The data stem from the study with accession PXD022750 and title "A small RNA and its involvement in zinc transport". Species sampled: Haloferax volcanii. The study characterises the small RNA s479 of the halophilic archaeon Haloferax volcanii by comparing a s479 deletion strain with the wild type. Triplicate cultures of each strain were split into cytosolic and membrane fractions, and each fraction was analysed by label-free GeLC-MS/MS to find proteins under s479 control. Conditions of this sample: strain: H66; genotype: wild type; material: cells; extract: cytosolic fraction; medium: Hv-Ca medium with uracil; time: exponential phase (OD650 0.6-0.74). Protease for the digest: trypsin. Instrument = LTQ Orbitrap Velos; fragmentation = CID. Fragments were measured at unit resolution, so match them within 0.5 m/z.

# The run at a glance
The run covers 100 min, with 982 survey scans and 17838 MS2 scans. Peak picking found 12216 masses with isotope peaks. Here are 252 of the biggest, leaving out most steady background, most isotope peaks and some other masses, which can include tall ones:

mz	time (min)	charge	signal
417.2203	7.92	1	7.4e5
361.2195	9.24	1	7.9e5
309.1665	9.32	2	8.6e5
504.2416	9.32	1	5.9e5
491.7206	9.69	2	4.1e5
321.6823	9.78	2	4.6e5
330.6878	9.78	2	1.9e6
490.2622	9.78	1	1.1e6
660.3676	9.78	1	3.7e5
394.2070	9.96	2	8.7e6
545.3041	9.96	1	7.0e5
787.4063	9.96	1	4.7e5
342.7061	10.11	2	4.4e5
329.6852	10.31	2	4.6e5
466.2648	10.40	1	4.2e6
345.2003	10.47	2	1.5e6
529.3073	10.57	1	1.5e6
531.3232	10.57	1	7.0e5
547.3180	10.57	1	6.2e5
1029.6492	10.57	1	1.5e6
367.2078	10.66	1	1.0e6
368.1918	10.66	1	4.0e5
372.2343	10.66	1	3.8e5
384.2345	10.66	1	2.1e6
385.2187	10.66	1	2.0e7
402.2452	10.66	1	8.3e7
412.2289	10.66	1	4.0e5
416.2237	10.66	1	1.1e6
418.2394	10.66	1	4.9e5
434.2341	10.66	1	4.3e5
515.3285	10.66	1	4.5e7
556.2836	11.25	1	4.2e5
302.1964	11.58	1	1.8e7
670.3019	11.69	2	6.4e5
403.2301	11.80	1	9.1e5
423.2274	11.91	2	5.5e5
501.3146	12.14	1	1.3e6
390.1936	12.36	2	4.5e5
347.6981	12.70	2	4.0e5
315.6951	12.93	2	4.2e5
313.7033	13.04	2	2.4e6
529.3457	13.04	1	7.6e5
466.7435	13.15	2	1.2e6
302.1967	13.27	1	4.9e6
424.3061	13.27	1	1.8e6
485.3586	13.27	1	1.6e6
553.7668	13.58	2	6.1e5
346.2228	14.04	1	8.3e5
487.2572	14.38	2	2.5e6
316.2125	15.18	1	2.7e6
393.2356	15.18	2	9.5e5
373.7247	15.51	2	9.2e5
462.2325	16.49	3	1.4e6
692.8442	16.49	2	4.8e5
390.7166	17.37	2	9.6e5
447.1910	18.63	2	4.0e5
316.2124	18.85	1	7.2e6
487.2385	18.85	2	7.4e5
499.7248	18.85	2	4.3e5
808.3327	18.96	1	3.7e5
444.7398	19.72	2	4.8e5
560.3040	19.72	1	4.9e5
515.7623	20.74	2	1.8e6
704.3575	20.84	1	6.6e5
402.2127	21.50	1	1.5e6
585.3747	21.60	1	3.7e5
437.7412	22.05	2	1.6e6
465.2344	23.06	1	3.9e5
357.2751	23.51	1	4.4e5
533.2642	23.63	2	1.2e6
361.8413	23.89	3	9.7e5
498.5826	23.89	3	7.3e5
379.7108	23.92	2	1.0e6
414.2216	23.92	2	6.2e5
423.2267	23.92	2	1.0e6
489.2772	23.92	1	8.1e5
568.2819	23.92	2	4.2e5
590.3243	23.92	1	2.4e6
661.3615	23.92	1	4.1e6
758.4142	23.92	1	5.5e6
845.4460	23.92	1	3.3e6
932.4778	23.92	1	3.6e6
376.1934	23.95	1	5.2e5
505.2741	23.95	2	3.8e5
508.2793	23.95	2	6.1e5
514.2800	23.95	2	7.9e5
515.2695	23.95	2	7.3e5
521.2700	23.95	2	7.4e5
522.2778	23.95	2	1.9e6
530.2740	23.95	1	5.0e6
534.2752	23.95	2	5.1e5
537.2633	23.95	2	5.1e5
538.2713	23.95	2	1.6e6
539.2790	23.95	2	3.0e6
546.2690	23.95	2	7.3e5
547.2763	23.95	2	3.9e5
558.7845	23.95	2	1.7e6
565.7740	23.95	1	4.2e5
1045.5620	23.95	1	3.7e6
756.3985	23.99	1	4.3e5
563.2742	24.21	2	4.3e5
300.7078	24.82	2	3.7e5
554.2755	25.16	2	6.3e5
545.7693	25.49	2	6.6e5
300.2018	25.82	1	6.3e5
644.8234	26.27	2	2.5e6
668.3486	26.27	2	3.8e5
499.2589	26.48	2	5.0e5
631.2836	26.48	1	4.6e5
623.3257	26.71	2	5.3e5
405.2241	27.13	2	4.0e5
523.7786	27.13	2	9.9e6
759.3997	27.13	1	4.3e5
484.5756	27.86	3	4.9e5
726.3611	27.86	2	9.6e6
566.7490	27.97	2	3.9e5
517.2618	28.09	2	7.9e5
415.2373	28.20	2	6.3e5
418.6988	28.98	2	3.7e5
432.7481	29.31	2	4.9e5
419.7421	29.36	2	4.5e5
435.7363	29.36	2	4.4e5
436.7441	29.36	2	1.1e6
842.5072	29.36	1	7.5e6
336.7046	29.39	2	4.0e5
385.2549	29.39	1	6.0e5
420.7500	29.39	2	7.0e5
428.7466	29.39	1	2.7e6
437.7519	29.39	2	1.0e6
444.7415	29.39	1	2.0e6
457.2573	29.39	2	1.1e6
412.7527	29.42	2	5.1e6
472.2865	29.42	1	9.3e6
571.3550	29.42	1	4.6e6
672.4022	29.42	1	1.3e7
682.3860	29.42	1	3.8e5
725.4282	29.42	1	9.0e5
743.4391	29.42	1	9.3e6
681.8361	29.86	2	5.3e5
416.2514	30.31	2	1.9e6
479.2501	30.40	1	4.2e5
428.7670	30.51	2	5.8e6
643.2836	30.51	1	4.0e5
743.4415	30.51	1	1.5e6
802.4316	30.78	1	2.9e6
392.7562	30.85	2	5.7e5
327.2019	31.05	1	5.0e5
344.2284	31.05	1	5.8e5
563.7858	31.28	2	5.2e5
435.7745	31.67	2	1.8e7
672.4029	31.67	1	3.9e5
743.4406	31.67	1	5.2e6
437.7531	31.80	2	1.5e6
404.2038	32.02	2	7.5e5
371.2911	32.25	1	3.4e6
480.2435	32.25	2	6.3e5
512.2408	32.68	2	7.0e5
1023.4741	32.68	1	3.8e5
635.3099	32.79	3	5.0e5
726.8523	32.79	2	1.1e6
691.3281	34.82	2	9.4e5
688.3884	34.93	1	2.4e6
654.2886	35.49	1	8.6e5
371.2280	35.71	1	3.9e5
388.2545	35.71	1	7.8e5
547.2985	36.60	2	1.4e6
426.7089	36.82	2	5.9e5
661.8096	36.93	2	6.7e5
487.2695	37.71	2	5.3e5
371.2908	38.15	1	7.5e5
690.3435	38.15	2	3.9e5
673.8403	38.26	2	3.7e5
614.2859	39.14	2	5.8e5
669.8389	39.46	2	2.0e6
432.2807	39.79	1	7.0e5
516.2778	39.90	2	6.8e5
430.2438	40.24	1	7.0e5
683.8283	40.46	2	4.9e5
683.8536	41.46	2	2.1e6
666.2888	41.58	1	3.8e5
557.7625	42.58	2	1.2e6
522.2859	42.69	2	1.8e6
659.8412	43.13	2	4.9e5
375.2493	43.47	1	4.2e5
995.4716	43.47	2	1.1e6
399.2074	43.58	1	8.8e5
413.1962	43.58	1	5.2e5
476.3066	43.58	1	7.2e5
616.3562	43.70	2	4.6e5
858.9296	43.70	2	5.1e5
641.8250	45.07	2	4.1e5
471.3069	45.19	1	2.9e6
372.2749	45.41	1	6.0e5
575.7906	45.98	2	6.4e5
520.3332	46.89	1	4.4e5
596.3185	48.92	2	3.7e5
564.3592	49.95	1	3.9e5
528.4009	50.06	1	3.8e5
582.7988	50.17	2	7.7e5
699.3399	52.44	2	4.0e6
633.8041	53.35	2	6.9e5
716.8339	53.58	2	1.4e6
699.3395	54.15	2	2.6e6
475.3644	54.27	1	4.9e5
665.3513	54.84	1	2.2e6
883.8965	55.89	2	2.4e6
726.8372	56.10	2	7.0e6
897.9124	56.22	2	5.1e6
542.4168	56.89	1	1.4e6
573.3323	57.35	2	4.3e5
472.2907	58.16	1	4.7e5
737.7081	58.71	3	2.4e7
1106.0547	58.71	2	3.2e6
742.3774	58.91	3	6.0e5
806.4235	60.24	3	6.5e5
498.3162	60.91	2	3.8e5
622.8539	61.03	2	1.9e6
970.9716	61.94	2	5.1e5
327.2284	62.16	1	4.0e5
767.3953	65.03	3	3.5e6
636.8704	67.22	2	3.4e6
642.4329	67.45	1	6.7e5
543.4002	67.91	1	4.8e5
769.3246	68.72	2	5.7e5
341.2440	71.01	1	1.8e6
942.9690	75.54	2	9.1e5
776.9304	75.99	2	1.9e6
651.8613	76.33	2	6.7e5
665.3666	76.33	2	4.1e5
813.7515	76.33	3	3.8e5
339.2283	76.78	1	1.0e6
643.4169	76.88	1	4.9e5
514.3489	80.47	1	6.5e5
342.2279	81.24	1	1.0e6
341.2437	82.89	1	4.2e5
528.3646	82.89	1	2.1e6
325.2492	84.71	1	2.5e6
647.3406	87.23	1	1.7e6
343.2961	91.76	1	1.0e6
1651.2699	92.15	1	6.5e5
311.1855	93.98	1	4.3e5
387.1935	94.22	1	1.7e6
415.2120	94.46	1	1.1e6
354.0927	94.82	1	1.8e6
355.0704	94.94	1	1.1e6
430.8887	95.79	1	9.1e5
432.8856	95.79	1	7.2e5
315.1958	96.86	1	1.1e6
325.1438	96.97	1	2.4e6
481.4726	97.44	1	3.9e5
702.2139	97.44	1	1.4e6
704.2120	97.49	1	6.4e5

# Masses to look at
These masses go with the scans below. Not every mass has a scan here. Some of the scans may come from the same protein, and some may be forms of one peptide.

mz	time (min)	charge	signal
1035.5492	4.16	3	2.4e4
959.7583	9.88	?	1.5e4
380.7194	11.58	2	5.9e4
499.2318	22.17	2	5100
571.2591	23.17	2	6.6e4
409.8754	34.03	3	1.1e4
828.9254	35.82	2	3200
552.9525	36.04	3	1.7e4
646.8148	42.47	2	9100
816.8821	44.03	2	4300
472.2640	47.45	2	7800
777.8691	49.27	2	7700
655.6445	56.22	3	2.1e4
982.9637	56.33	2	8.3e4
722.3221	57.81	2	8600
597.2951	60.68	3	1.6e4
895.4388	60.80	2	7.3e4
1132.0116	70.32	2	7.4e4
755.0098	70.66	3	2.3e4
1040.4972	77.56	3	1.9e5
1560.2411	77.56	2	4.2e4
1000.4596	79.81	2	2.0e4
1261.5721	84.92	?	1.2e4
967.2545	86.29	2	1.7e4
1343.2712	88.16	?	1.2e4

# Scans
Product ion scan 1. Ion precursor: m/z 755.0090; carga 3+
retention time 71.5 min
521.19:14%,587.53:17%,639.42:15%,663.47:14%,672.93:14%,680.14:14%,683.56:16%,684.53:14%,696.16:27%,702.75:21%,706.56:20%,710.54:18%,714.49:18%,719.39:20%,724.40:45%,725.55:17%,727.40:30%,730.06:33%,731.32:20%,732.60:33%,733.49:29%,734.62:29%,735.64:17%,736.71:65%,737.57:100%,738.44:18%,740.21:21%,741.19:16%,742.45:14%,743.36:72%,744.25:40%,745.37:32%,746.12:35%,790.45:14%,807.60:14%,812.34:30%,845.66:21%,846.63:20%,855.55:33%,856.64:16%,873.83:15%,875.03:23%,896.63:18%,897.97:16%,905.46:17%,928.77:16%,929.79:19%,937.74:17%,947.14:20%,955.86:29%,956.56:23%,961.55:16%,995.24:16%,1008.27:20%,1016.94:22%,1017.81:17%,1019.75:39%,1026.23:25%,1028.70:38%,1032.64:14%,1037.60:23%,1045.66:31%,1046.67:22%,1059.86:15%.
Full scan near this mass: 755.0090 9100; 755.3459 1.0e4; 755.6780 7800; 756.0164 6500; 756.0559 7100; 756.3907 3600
Matched peaks:
727.40  y6
812.34  b16²⁺
855.55  y7
856.64  y7 iso1
905.46  b17²⁺ or a9
1028.70  b19-H2O²⁺
1037.60  b19²⁺
Proposed peptide: VIWTSDSGSSSSTLQSWTYNG [strong, 90%]
From: Type IV pilin N-terminal domain-containing protein (JK351_09100, A0A8T5C1W6)

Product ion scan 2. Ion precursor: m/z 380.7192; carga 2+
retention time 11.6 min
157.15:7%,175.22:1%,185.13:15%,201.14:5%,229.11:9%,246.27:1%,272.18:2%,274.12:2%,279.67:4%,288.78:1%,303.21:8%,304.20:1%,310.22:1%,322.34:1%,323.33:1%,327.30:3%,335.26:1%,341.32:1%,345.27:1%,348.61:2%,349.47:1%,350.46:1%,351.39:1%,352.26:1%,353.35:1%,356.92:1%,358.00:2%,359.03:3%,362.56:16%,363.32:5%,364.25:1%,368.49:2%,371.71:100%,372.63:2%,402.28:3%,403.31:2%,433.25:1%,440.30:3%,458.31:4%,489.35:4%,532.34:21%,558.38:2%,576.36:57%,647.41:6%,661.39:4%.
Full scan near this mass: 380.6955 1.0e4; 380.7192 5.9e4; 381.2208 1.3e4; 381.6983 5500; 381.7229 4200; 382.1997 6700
Matched peaks:
185.13  b2
229.11  y2-NH3
272.18  b3
279.67  y6-H2O²⁺
303.21  y3
371.71  parent-H2O²⁺
402.28  y4
440.30  b5-H2O
458.31  b5
489.35  y5
576.36  y6
647.41  y7
Proposed peptide: IASSVGAR [very strong, 99%]
From: Large ribosomal subunit protein eL32 (FQA18_18285, A0A558FWI8)

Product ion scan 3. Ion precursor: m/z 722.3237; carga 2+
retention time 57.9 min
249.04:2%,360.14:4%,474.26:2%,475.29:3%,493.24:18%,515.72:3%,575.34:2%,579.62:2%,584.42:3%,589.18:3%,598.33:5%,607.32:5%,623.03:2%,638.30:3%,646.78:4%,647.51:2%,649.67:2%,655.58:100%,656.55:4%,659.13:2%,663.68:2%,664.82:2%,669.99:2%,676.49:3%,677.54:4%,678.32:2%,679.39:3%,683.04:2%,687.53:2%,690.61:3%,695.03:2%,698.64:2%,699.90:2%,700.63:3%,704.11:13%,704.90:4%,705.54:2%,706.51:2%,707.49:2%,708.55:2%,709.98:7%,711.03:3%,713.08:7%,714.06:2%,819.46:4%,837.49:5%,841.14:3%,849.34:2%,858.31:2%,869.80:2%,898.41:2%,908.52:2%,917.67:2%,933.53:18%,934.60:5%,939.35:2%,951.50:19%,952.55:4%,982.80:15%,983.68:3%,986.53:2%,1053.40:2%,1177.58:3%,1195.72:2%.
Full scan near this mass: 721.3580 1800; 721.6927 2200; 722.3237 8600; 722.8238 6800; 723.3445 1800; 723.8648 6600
Matched peaks:
475.29  y4-H2O
493.24  y4
589.18  y5-H2O
607.32  y5
655.58  b11²⁺
708.55  b6
819.46  b7-H2O
837.49  b7
849.34  y7
933.53  b8-H2O
951.50  b8
952.55  b8 iso1
986.53  y8
1177.58  b10-H2O
1195.72  b10
Proposed peptide: EQTVHIENPFDD [weak, 50%] or EQTVHLENPFDD [weak, 50%]
These differ only by I and L, which have the same mass.
From: Adenylosuccinate synthetase (purA, A0A8T5C6B5)

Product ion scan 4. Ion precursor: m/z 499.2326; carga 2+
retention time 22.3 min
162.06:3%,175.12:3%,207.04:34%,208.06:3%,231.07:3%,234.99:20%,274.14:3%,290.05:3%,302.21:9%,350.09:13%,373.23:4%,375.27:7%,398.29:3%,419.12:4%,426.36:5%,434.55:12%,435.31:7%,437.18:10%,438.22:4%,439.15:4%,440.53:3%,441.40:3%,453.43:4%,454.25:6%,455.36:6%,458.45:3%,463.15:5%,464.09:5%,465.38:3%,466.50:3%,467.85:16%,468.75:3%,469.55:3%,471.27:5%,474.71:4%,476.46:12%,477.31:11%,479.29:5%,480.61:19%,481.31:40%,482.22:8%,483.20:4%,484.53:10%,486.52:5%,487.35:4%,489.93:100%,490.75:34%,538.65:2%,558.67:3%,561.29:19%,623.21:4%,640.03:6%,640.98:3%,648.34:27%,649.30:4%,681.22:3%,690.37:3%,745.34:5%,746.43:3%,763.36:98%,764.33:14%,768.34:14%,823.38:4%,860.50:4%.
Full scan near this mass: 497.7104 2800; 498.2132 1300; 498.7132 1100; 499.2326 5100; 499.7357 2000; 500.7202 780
Matched peaks:
175.12  y1
207.04  a2
234.99  b2
274.14  y2
350.09  b3
375.27  y3
419.12  b4-H2O
437.18  b4
438.22  b4 iso1
489.93  parent-H2O²⁺
561.29  y5
623.21  b6
648.34  y6
649.30  y6 iso1
745.34  y7-H2O
763.36  y7
764.33  y7 iso1
823.38  b8
Proposed peptide: SFDSGETVR [very strong, 99%]
From: Type IV pilin N-terminal domain-containing protein (JK351_09100, A0A8T5C1W6)

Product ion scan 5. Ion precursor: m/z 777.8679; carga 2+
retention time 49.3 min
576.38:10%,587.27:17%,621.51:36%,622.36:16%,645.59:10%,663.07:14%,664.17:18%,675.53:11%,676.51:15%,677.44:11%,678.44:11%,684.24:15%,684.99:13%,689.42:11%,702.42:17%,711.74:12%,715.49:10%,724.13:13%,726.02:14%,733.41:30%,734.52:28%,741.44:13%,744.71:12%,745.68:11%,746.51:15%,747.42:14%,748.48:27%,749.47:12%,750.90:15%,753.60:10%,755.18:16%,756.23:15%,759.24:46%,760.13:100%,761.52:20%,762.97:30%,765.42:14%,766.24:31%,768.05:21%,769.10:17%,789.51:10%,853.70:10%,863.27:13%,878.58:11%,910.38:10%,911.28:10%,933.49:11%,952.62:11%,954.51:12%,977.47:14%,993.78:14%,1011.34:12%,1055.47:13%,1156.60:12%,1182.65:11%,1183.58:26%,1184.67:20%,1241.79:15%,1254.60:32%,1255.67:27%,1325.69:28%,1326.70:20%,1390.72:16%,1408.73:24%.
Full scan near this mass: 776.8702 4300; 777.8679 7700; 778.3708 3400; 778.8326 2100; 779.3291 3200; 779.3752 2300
Matched peaks:
587.27  b5
622.36  y6
702.42  b6
766.24  y8
789.51  b7
933.49  b9
1055.47  y11
1156.60  y12
1390.72  b14-H2O
1408.73  b14
Proposed peptide: VIWTSDSGSSSSTLQ [very strong, 99%]
From: Type IV pilin N-terminal domain-containing protein (JK351_09100, A0A8T5C1W6)

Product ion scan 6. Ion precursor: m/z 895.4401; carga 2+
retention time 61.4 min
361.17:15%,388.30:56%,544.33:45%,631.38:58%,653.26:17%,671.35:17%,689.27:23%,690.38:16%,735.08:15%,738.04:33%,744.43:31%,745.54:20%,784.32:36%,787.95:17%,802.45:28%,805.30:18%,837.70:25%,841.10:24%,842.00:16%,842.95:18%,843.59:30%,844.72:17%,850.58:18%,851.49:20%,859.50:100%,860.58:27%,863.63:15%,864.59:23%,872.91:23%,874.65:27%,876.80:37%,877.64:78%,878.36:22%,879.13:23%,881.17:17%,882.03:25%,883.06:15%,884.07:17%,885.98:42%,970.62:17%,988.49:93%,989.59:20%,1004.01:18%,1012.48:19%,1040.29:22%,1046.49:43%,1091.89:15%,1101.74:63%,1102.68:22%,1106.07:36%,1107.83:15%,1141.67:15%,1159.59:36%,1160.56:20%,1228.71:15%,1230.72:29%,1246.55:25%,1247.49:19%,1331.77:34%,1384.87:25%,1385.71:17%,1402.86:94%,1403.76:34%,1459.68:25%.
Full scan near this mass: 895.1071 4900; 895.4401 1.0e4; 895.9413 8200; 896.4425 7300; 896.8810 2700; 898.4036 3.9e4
Matched peaks:
388.30  y4
544.33  y6
631.38  y7
671.35  b6-H2O
689.27  b6
744.43  y8
784.32  b7-H2O
802.45  b7
859.50  y9
860.58  y9 iso1
885.98  parent-H2O²⁺
988.49  y10
989.59  y10 iso1
1046.49  b9
1101.74  y11
1102.68  y11 iso1
1159.59  b10
1160.56  b10 iso1
1230.72  y12
1246.55  b11
1247.49  b11 iso1
1331.77  y13
1459.68  b14
Proposed peptide: SEEITELEDISGVGPSK [very strong, 99%]
From: Large ribosomal subunit protein eL32 (FQA18_18285, A0A558FWI8)

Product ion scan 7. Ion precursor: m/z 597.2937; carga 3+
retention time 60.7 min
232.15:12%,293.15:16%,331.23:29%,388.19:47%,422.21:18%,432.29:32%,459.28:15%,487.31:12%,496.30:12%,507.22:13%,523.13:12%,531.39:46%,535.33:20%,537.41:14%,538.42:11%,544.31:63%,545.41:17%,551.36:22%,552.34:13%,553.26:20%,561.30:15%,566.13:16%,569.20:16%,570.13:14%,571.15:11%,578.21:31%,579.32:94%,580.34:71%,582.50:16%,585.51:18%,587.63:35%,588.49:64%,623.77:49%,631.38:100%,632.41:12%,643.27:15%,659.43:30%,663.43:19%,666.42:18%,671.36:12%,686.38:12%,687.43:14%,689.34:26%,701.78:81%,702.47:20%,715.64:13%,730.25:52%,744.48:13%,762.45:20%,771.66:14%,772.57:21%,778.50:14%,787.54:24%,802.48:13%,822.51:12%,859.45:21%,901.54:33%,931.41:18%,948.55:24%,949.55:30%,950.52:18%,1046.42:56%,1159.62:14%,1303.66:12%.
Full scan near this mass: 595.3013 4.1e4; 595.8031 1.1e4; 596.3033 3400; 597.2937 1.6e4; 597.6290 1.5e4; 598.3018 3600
Same neutral mass as scan 6, in a different charge state. The peaks in common include scan 6's b7, b9, b10, y4, y6, y7, y8 and y9.
Matched peaks:
331.23  y3
388.19  y4
459.28  b4
487.31  y5
544.31  y6
545.41  y6 iso1
551.36  y11²⁺
623.77  b11²⁺
631.38  y7
632.41  y7 iso1
643.27  b12-H2O²⁺
666.42  y13²⁺
671.36  b6-H2O
689.34  b6
701.78  b13²⁺
730.25  b14²⁺
744.48  y8
787.54  y15²⁺
802.48  b7
822.51  b16²⁺
859.45  y9
931.41  b8
1046.42  b9
1159.62  b10
1303.66  b12
Proposed peptide: SEEITELEDISGVGPSK [very strong, 99%]
From: Large ribosomal subunit protein eL32 (FQA18_18285, A0A558FWI8)

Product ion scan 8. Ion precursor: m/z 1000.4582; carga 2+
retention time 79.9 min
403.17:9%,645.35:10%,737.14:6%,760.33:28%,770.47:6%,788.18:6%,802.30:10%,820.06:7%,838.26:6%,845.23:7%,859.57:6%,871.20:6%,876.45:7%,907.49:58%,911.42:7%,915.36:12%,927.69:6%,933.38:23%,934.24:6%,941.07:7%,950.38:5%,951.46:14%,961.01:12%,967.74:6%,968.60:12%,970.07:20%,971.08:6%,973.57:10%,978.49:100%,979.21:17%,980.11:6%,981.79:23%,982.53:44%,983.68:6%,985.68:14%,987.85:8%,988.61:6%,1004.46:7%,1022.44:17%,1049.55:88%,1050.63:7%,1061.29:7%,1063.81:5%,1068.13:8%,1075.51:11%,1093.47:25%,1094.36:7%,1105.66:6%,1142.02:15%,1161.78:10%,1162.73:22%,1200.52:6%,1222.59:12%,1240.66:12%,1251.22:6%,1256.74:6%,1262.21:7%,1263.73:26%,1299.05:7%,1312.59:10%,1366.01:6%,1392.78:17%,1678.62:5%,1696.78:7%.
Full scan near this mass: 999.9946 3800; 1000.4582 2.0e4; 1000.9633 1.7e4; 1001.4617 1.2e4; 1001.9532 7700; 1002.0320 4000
Matched peaks:
403.17  y3
645.35  y5
760.33  y6
838.26  b7
907.49  y7
933.38  b8-H2O
934.24  b8-H2O iso1
951.46  b8
978.49  y8
1004.46  b9-H2O
1022.44  b9
1049.55  y9
1050.63  y9 iso1
1075.51  b10-H2O
1093.47  b10
1094.36  b10 iso1
1162.73  y10
1222.59  b11-H2O
1240.66  b11
1263.73  y11
1392.78  y12
1696.78  b15
Proposed peptide: EYDAEETLAAFDELVER [very strong, 99%]
From: Aldo/keto reductase (JK351_14190, A0A8T5CFT9)

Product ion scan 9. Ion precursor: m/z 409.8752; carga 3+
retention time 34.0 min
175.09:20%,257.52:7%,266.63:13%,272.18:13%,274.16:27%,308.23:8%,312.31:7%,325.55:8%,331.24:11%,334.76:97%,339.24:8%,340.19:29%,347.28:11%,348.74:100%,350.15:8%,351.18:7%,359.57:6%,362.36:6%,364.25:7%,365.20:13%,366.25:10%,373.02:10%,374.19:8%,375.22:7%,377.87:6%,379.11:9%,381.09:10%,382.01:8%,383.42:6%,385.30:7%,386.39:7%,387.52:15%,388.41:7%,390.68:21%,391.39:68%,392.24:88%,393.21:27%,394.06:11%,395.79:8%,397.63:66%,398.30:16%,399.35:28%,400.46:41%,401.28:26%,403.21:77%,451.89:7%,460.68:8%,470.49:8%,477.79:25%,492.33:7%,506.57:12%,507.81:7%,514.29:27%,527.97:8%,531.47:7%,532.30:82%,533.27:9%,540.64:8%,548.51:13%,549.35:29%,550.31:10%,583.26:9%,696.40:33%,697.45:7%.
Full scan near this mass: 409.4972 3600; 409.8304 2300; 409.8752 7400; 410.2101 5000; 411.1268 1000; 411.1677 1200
Matched peaks:
175.09  y1
274.16  y2
308.23  b3
348.74  b7²⁺
403.21  y3
460.68  y8²⁺
477.79  b9²⁺
492.33  b5
514.29  y4-H2O
532.30  y4
533.27  y4 iso1
549.35  b6
550.31  b6 iso1
696.40  b7
697.45  b7 iso1
Proposed peptide: GLHPSGFEEVR [very strong, 99%]
From: Large ribosomal subunit protein eL32 (FQA18_18285, A0A558FWI8)

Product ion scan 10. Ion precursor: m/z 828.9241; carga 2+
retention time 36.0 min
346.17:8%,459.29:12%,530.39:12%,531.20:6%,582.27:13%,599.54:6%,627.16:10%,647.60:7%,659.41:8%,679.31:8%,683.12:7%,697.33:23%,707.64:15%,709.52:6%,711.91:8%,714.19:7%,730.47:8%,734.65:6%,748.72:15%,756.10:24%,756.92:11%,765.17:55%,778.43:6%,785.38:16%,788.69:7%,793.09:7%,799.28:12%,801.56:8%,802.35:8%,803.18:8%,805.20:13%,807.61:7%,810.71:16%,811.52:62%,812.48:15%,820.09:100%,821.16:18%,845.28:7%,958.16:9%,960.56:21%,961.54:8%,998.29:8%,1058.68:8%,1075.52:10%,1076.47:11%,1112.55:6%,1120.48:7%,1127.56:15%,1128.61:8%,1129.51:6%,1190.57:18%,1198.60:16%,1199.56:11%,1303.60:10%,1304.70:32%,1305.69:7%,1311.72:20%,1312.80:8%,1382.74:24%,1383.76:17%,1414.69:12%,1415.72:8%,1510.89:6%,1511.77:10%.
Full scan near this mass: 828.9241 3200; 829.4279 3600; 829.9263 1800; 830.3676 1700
Matched peaks:
346.17  y3
459.29  y4
530.39  y5
582.27  b5
659.41  y6
679.31  b6-H2O
697.33  b6
730.47  y7
756.10  b14²⁺ or y14-H2O²⁺
765.17  y14²⁺
820.09  parent-H2O²⁺
960.56  y9
961.54  y9 iso1
1075.52  y10
1127.56  b10
1128.61  b10 iso1
1190.57  y11
1198.60  b11
1199.56  b11 iso1
1303.60  y12
1311.72  b12
1312.80  b12 iso1
1382.74  b13
1383.76  b13 iso1
1414.69  y13-NH3
1415.72  y13-NH3 iso1
1511.77  y14-NH3
Proposed peptide: KPQLDDETAEALAQK [very strong, 99%]
From: Large ribosomal subunit protein eL32 (FQA18_18285, A0A558FWI8)

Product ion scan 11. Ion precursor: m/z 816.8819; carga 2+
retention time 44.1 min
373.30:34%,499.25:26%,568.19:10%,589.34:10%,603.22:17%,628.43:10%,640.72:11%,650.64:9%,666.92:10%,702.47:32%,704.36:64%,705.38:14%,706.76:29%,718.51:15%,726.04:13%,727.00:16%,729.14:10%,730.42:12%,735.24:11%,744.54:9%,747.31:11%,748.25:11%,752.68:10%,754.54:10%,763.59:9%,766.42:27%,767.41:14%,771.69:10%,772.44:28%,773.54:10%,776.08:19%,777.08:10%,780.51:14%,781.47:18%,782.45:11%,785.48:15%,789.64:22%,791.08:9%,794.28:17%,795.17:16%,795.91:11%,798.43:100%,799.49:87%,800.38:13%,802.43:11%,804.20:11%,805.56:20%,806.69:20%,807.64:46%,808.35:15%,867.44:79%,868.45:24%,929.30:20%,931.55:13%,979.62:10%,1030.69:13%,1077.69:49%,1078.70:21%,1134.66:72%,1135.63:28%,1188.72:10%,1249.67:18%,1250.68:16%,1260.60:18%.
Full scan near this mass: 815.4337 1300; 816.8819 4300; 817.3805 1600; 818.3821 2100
Matched peaks:
373.30  y3
499.25  b4
603.22  y5
704.36  y6
705.38  y6 iso1
766.42  b7
767.41  b7 iso1
807.64  parent-H2O²⁺
867.44  y7
868.45  y7 iso1
1077.69  y9
1078.70  y9 iso1
1134.66  y10
1135.63  y10 iso1
1249.67  y11
1250.68  y11 iso1
1260.60  b11
Proposed peptide: YGYDGPIYTTEPTR [very strong, 99%]
From: Transcription termination factor FttA (fttA, A0A8T5D1J0)

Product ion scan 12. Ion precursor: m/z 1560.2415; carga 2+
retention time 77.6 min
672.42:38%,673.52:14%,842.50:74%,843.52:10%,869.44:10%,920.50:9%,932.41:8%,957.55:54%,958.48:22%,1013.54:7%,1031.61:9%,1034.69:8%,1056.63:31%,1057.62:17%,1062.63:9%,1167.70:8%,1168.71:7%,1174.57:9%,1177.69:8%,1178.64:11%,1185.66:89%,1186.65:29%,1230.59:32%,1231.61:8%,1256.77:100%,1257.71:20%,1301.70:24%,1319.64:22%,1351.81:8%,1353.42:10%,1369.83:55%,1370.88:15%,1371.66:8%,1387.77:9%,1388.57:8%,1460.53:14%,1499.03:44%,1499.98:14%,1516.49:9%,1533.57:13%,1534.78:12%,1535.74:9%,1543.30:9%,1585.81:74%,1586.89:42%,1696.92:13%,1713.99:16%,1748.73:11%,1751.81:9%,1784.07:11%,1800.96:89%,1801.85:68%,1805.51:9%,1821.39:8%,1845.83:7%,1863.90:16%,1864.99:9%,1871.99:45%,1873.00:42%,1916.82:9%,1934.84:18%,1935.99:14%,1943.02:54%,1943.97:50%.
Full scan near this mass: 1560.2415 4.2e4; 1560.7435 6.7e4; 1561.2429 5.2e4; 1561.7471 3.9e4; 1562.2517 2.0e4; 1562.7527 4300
Matched peaks:
672.42  y7
673.52  y7 iso1
842.50  y9
843.52  y9 iso1
932.41  b9-H2O
957.55  y10
958.48  y10 iso1
1031.61  b10-H2O
1056.63  y11
1057.62  y11 iso1
1167.70  y12-H2O
1177.69  b11
1185.66  y12
1186.65  y12 iso1
1230.59  b12-H2O
1256.77  y13
1257.71  y13 iso1
1301.70  b13-H2O
1319.64  b13
1351.81  y14-H2O
1369.83  y14
1370.88  y14 iso1
1460.53  y29²⁺
1499.03  y15
1499.98  y15 iso1
1585.81  y16
1586.89  y16 iso1
1696.92  y17-NH3
1713.99  y17
1800.96  y18
1801.85  y18 iso1
1845.83  b18-H2O
1863.90  b18
1864.99  b18 iso1
1871.99  y19
1873.00  y19 iso1
1916.82  b19-H2O
1934.84  b19
1935.99  b19 iso1
1943.02  y20
1943.97  y20 iso1
Proposed peptide: EAGFESVDDVQAASQSELAEVDGIGNALAAR [strong, 90%]
From: Large ribosomal subunit protein eL32 (FQA18_18285, A0A558FWI8)

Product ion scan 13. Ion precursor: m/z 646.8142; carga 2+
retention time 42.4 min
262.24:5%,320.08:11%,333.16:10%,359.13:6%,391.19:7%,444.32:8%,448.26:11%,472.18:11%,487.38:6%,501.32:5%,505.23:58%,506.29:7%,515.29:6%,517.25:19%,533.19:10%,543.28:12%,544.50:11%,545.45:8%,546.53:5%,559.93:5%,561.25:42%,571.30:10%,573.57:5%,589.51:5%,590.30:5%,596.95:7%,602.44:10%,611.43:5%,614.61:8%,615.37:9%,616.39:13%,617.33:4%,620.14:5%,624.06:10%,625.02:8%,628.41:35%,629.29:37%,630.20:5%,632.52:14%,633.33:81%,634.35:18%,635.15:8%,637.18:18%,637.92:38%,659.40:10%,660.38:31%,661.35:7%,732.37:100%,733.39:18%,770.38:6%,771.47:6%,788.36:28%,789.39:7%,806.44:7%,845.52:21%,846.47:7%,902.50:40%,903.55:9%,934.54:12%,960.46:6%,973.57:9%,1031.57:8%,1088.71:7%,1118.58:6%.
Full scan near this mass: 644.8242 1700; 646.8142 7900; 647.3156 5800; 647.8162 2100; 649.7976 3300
Matched peaks:
262.24  y2
320.08  b3
333.16  y3
391.19  b4
448.26  y4 or b5
505.23  y5
506.29  y5 iso1
543.28  b6-H2O
561.25  b6
615.37  y6-H2O
616.39  y6-NH3
617.33  y6-NH3 iso1
633.33  y6
634.35  y6 iso1
637.92  parent-H2O²⁺
660.38  b7
661.35  b7 iso1
732.37  y7
733.39  y7 iso1
770.38  b8-H2O
788.36  b8
789.39  b8 iso1
845.52  y8
846.47  y8 iso1
902.50  y9
903.55  y9 iso1
960.46  b10
973.57  y10
1031.57  b11
1118.58  b12
Proposed peptide: GFDAGLVQGDASR [very strong, 99%]
From: Class I SAM-dependent methyltransferase (FQA18_00530, A0A558GFF8)

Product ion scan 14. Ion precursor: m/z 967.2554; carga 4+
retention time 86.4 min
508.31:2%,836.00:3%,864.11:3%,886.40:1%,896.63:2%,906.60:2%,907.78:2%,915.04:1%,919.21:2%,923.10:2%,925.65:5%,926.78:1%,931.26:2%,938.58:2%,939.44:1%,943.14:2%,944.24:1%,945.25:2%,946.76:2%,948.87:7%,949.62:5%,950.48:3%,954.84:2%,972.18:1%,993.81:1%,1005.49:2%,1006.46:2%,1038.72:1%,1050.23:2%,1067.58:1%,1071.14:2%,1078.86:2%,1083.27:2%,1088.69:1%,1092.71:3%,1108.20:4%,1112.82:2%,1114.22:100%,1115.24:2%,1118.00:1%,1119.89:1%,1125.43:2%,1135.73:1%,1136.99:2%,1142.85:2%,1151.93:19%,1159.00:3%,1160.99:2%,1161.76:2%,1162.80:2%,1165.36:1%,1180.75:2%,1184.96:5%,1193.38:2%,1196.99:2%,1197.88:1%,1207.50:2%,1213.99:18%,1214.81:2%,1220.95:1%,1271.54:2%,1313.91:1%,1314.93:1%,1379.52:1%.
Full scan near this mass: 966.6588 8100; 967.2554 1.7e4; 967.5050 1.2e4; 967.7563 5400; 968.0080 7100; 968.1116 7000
Matched peaks:
949.62  y18-H2O²⁺
1114.22  y31³⁺
1151.93  y32³⁺
1213.99  y34³⁺
1271.54  y23²⁺
Proposed peptide: ILSVIPEEAGVTDLDFHIDTGEVVIEAEKPGM[+15.9949]VIGR picked at isotope +1 [moderate, 65%]
From: Transcription termination factor FttA (fttA, A0A8T5D1J0), if the peptide is right

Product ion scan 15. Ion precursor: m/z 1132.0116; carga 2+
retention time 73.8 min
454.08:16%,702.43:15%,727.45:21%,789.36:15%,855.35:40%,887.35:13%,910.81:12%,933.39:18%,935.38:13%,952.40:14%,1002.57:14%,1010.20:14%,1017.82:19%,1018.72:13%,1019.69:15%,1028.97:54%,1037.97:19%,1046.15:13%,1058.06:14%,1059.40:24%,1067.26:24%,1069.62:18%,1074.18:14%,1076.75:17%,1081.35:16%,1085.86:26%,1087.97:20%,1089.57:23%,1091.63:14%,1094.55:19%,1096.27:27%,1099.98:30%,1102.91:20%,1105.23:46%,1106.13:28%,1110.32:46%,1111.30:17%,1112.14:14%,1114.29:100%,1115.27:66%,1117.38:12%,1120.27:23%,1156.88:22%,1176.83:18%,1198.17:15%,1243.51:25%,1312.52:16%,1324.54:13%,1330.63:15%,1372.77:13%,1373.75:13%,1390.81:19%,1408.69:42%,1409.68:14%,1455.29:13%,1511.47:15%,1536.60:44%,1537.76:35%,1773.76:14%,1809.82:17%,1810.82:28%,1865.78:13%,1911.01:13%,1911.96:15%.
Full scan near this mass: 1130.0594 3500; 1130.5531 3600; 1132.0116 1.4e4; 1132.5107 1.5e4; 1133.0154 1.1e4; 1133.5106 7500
Relative to scan 5, the neutral mass is about 708.29 Da heavier. The peaks in common include scan 5's b6, b7, b9 and b14. Shifted by that mass: scan 5's y6 to 1330.63 (y12 here).
Matched peaks:
454.08  y4
702.43  b6
727.45  y6
789.36  b7
855.35  y7
933.39  b9
1002.57  b10-H2O
1069.62  y9
1089.57  b11-H2O
1243.51  y11
1312.52  y12-H2O
1330.63  y12
1408.69  b14
1409.68  b14 iso1
1536.60  b15
1537.76  b15 iso1
1809.82  b17
1911.01  b18
1911.96  b18 iso1
Proposed peptide: VIWTSDSGSSSSTLQSWTYNG [very strong, 99%]
From: Type IV pilin N-terminal domain-containing protein (JK351_09100, A0A8T5C1W6)

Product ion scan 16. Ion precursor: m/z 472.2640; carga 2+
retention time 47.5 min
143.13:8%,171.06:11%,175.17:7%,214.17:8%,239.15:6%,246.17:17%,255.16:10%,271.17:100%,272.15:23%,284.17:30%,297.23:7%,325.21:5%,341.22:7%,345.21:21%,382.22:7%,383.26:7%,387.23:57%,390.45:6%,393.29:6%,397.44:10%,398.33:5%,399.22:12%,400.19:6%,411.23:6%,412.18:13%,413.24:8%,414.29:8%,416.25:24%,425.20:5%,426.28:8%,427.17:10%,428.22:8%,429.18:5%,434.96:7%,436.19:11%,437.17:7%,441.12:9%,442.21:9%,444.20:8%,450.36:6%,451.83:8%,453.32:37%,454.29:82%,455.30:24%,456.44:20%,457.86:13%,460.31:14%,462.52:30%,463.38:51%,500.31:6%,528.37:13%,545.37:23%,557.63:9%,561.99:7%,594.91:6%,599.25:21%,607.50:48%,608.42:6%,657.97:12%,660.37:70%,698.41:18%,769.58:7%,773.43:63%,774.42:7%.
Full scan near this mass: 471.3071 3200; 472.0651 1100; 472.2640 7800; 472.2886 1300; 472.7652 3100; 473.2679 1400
Matched peaks:
143.13  a2
171.06  b2
175.17  y1
246.17  y2
284.17  b3
345.21  y3
387.23  y7²⁺
399.22  b4
416.25  y4
463.38  parent-H2O²⁺
500.31  a5
528.37  b5
545.37  y5
599.25  b6
660.37  y6
698.41  b7
773.43  y7
774.42  y7 iso1
Proposed peptide: GLLDEAVAR [very strong, 99%]
From: Class I SAM-dependent methyltransferase (FQA18_00530, A0A558GFF8)

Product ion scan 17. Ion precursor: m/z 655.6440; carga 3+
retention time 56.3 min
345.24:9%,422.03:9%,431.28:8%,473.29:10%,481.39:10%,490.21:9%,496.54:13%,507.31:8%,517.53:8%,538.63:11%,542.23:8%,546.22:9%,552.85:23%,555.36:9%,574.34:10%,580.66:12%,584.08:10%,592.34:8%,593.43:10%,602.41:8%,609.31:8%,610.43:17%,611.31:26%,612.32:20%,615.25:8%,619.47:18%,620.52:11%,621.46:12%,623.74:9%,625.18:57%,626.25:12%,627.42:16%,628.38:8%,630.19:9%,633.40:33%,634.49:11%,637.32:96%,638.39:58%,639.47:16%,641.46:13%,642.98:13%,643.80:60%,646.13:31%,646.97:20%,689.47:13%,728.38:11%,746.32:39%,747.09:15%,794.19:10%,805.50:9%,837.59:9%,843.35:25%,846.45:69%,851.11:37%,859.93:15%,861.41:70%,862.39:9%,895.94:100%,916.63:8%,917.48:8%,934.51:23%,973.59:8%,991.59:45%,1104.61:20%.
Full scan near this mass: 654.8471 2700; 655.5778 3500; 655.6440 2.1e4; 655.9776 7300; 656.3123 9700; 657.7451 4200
Matched peaks:
345.24  y3
473.29  y4
496.54  b9²⁺
507.31  y10-H2O²⁺
552.85  b10²⁺
574.34  y5
610.43  b11²⁺
637.32  y12²⁺
689.47  y6
746.32  y7
805.50  b7
846.45  b16²⁺
859.93  y16²⁺
861.41  y8
862.39  y8 iso1
895.94  b17²⁺
934.51  b8
991.59  b9
1104.61  b10
Proposed peptide: VFNTDDLEGIDGDTQAVR [very strong, 99%]
From: Large ribosomal subunit protein eL32 (FQA18_18285, A0A558FWI8)

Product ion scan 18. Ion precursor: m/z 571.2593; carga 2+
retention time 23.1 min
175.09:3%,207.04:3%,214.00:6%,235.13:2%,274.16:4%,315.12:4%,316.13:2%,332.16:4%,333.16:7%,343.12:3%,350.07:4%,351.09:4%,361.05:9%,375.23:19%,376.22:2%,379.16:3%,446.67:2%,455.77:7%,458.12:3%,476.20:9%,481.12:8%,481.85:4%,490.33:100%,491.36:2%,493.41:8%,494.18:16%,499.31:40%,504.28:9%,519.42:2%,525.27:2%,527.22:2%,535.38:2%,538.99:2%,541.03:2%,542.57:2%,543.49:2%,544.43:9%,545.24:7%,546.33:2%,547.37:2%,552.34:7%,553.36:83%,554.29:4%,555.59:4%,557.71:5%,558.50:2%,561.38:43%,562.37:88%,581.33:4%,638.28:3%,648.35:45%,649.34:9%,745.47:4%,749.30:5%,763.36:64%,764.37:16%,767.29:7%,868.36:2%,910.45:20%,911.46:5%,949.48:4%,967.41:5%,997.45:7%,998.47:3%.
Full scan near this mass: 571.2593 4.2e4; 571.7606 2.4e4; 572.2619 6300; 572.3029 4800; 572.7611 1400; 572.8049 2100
Relative to scan 4, the neutral mass is about 144.05 Da heavier. The peaks in common include that scan's y1, y2, y3, y5, y6 and y7. Moved by the same mass: scan 4's b2 to 379.16 (b4 here), b3 to 494.18 (b5 here), b4 to 581.33 (b6 here), b6 to 767.29 (b8 here), b8 to 967.41 (b10 here).
Matched peaks:
175.09  y1
214.00  b3-H2O
274.16  y2
361.05  b4-H2O
375.23  y3
376.22  y3 iso1
379.16  b4
455.77  y8²⁺
476.20  b5-H2O
490.33  y9-H2O²⁺
494.18  b5
499.31  y9²⁺
504.28  y4
561.38  y5
562.37  parent-H2O²⁺
581.33  b6
638.28  b7
648.35  y6
649.34  y6 iso1
749.30  b8-H2O
763.36  y7
764.37  y7 iso1
767.29  b8
868.36  b9
910.45  y8
911.46  y8 iso1
949.48  b10-H2O
967.41  b10
997.45  y9
998.47  y9 iso1
Proposed peptide: GSSFDSGETVR [very strong, 99%]
From: Type IV pilin N-terminal domain-containing protein (JK351_09100, A0A8T5C1W6)

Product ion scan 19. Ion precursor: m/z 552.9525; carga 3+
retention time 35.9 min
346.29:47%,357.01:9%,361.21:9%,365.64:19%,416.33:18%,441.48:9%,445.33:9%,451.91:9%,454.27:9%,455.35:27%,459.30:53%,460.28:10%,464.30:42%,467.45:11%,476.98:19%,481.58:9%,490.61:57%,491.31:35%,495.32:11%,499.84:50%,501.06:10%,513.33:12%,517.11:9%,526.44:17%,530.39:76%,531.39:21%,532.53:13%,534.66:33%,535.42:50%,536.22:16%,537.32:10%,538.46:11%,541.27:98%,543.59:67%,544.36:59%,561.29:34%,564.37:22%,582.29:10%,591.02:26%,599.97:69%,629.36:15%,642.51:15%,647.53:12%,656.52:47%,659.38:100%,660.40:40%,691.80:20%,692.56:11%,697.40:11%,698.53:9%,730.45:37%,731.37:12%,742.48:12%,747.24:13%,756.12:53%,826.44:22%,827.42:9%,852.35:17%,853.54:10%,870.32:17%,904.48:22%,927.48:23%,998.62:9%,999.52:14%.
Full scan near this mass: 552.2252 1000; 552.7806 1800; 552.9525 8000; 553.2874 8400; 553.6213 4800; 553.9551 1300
Same neutral mass as scan 10, in a different charge state and at about the same time. Recurring here: that scan's b5, b6, y3, y4, y5, y6 and y7.
Matched peaks:
346.29  y3
416.33  y8²⁺
459.30  y4
460.28  y4 iso1
464.30  b8²⁺
499.84  b9²⁺
513.33  y5-NH3
530.39  y5
531.39  y5 iso1
538.46  y10²⁺
564.37  b5-H2O or b10²⁺
582.29  b5
599.97  b11²⁺
647.53  b12-H2O²⁺
656.52  b12²⁺
659.38  y6
660.40  y6 iso1
691.80  b13²⁺
697.40  b6
730.45  y7
731.37  y7 iso1
756.12  b14²⁺
826.44  b7
827.42  b7 iso1
927.48  b8
Proposed peptide: KPQLDDETAEALAQK [very strong, 99%]
From: Large ribosomal subunit protein eL32 (FQA18_18285, A0A558FWI8)

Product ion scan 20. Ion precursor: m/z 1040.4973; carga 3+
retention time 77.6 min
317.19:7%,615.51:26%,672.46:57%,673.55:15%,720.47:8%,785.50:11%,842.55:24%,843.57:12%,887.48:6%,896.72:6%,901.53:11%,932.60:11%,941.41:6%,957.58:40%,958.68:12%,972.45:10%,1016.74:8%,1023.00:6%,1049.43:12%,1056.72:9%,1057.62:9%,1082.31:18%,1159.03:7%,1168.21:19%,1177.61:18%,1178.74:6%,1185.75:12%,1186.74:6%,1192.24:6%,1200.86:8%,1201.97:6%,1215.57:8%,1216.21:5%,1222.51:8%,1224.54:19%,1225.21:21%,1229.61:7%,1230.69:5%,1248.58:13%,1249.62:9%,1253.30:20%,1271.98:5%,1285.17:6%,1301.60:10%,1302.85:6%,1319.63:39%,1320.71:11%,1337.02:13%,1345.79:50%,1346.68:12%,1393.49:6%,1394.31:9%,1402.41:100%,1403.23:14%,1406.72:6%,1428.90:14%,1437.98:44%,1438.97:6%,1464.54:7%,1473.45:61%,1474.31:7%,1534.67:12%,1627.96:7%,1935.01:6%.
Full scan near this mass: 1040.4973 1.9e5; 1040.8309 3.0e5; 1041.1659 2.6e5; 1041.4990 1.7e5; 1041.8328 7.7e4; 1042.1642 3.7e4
Same neutral mass as scan 12, at another charge and at about the same time. The peaks in common include that scan's b11, b13, b19, y7, y9, y10, y11 and y12.
Matched peaks:
317.19  y3
615.51  y6
672.46  y7
673.55  y7 iso1
720.47  b7
785.50  y8
842.55  y9
843.57  y9 iso1
932.60  b18²⁺
957.58  y10
958.68  y10 iso1
972.45  y20²⁺
1049.43  b10
1056.72  y11
1082.31  b21²⁺
1159.03  b23-H2O²⁺
1168.21  b23²⁺
1177.61  b11
1178.74  b11 iso1
1185.75  y12
1186.74  y12 iso1
1200.86  y24²⁺
1215.57  b24-H2O²⁺
1224.54  b24²⁺
1248.58  b12
1249.62  b12 iso1
1253.30  b25²⁺
1319.63  b13
1320.71  b13 iso1
1345.79  b27²⁺
1402.41  b28²⁺
1406.72  b14
1428.90  b29-H2O²⁺
1437.98  b29²⁺
1473.45  b30²⁺
1534.67  b15
1935.01  b19
Proposed peptide: EAGFESVDDVQAASQSELAEVDGIGNALAAR [very strong, 99%]
From: Large ribosomal subunit protein eL32 (FQA18_18285, A0A558FWI8)

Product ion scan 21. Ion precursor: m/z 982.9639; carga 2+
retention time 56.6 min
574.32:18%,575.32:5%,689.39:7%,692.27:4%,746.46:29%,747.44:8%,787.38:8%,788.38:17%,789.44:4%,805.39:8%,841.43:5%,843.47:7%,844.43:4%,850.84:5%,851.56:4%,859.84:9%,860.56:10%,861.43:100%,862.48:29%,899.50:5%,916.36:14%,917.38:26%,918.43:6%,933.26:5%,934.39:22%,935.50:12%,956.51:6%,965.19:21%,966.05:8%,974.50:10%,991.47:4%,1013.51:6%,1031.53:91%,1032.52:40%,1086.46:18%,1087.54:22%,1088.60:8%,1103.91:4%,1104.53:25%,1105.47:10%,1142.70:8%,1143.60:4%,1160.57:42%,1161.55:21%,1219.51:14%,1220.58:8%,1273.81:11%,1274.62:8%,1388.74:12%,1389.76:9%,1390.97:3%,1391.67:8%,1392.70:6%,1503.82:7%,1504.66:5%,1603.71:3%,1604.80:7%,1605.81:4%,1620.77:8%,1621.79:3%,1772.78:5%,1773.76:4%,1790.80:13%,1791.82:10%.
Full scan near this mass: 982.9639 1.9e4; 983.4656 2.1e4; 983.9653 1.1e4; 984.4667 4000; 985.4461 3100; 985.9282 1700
Same neutral mass as scan 17, in a different charge state and at about the same time. Recurring here: scan 17's b8, b9, b10, y5, y6, y7, y8 and y16²⁺.
Matched peaks:
574.32  y5
575.32  y5 iso1
689.39  y6
692.27  b6
746.46  y7
747.44  y7 iso1
787.38  b7-H2O
788.38  b7-NH3
789.44  b7-NH3 iso1
805.39  b7
843.47  y8-H2O
859.84  y16²⁺
861.43  y8
862.48  y8 iso1
916.36  b8-H2O
917.38  b8-NH3
918.43  b8-NH3 iso1
934.39  b8
935.50  b8 iso1
956.51  y9-H2O
974.50  y9
991.47  b9
1013.51  y10-H2O
1031.53  y10
1032.52  y10 iso1
1086.46  b10-H2O
1087.54  b10-NH3
1088.60  b10-NH3 iso1
1104.53  b10
1105.47  b10 iso1
1160.57  y11
1161.55  y11 iso1
1219.51  b11
1220.58  b11 iso1
1273.81  y12
1274.62  y12 iso1
1388.74  y13
1389.76  y13 iso1
1391.67  b13
1392.70  b13 iso1
1503.82  y14
1504.66  y14 iso1
1603.71  b15-NH3
1604.80  y15
1605.81  y15 iso1
1620.77  b15
1621.79  b15 iso1
1772.78  b17-H2O
1790.80  b17
1791.82  b17 iso1
Proposed peptide: VFNTDDLEGIDGDTQAVR [very strong, 99%]
From: Large ribosomal subunit protein eL32 (FQA18_18285, A0A558FWI8)

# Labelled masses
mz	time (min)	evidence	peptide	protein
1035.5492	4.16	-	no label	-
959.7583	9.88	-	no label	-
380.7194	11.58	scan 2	IASSVGAR	Large ribosomal subunit protein eL32 (A0A558FWI8)
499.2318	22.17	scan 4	SFDSGETVR	Type IV pilin N-terminal domain-containing protein (A0A8T5C1W6)
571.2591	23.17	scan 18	GSSFDSGETVR	Type IV pilin N-terminal domain-containing protein (A0A8T5C1W6)
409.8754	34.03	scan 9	GLHPSGFEEVR	Large ribosomal subunit protein eL32 (A0A558FWI8)
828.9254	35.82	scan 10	KPQLDDETAEALAQK	Large ribosomal subunit protein eL32 (A0A558FWI8)
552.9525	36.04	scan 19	KPQLDDETAEALAQK	Large ribosomal subunit protein eL32 (A0A558FWI8)
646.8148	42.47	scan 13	GFDAGLVQGDASR	Class I SAM-dependent methyltransferase (A0A558GFF8)
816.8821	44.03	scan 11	YGYDGPIYTTEPTR	fttA
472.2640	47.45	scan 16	GLLDEAVAR	Class I SAM-dependent methyltransferase (A0A558GFF8)
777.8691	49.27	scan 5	VIWTSDSGSSSSTLQ	Type IV pilin N-terminal domain-containing protein (A0A8T5C1W6)
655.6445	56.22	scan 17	VFNTDDLEGIDGDTQAVR	Large ribosomal subunit protein eL32 (A0A558FWI8)
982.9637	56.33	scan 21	VFNTDDLEGIDGDTQAVR	Large ribosomal subunit protein eL32 (A0A558FWI8)
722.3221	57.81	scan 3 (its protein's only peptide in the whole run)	EQTVHIENPFDD (I or L uncertain)	purA (rests on one peptide)
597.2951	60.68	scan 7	SEEITELEDISGVGPSK	Large ribosomal subunit protein eL32 (A0A558FWI8)
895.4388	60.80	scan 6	SEEITELEDISGVGPSK	Large ribosomal subunit protein eL32 (A0A558FWI8)
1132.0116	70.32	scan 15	VIWTSDSGSSSSTLQSWTYNG	Type IV pilin N-terminal domain-containing protein (A0A8T5C1W6)
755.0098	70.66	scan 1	VIWTSDSGSSSSTLQSWTYNG	Type IV pilin N-terminal domain-containing protein (A0A8T5C1W6)
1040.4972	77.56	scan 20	EAGFESVDDVQAASQSELAEVDGIGNALAAR	Large ribosomal subunit protein eL32 (A0A558FWI8)
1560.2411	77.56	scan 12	EAGFESVDDVQAASQSELAEVDGIGNALAAR	Large ribosomal subunit protein eL32 (A0A558FWI8)
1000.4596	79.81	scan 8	EYDAEETLAAFDELVER	Aldo/keto reductase (A0A8T5CFT9)
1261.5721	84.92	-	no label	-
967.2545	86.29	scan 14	ILSVIPEEAGVTDLDFHIDTGEVVIEAEKPGM[+15.9949]VIGR picked at isotope +1 (uncertain)	fttA, if the peptide is right
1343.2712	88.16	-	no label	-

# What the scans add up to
- Scans 1, 4, 5, 15 and 18: 4 peptides of Type IV pilin N-terminal domain-containing protein (JK351_09100, A0A8T5C1W6). These scans cover residues 114-145 of its 145 residues.
- Scans 2, 6, 7, 9, 10, 12, 17, 19, 20 and 21: 6 peptides of Large ribosomal subunit protein eL32 (FQA18_18285, A0A558FWI8). These scans cover residues 2-18, 24-54, 101-115 and 171-207 of its 235 residues.
- Scans 13 and 16: 2 peptides of Class I SAM-dependent methyltransferase (FQA18_00530, A0A558GFF8). These scans cover residues 77-85 and 90-102 of its 217 residues.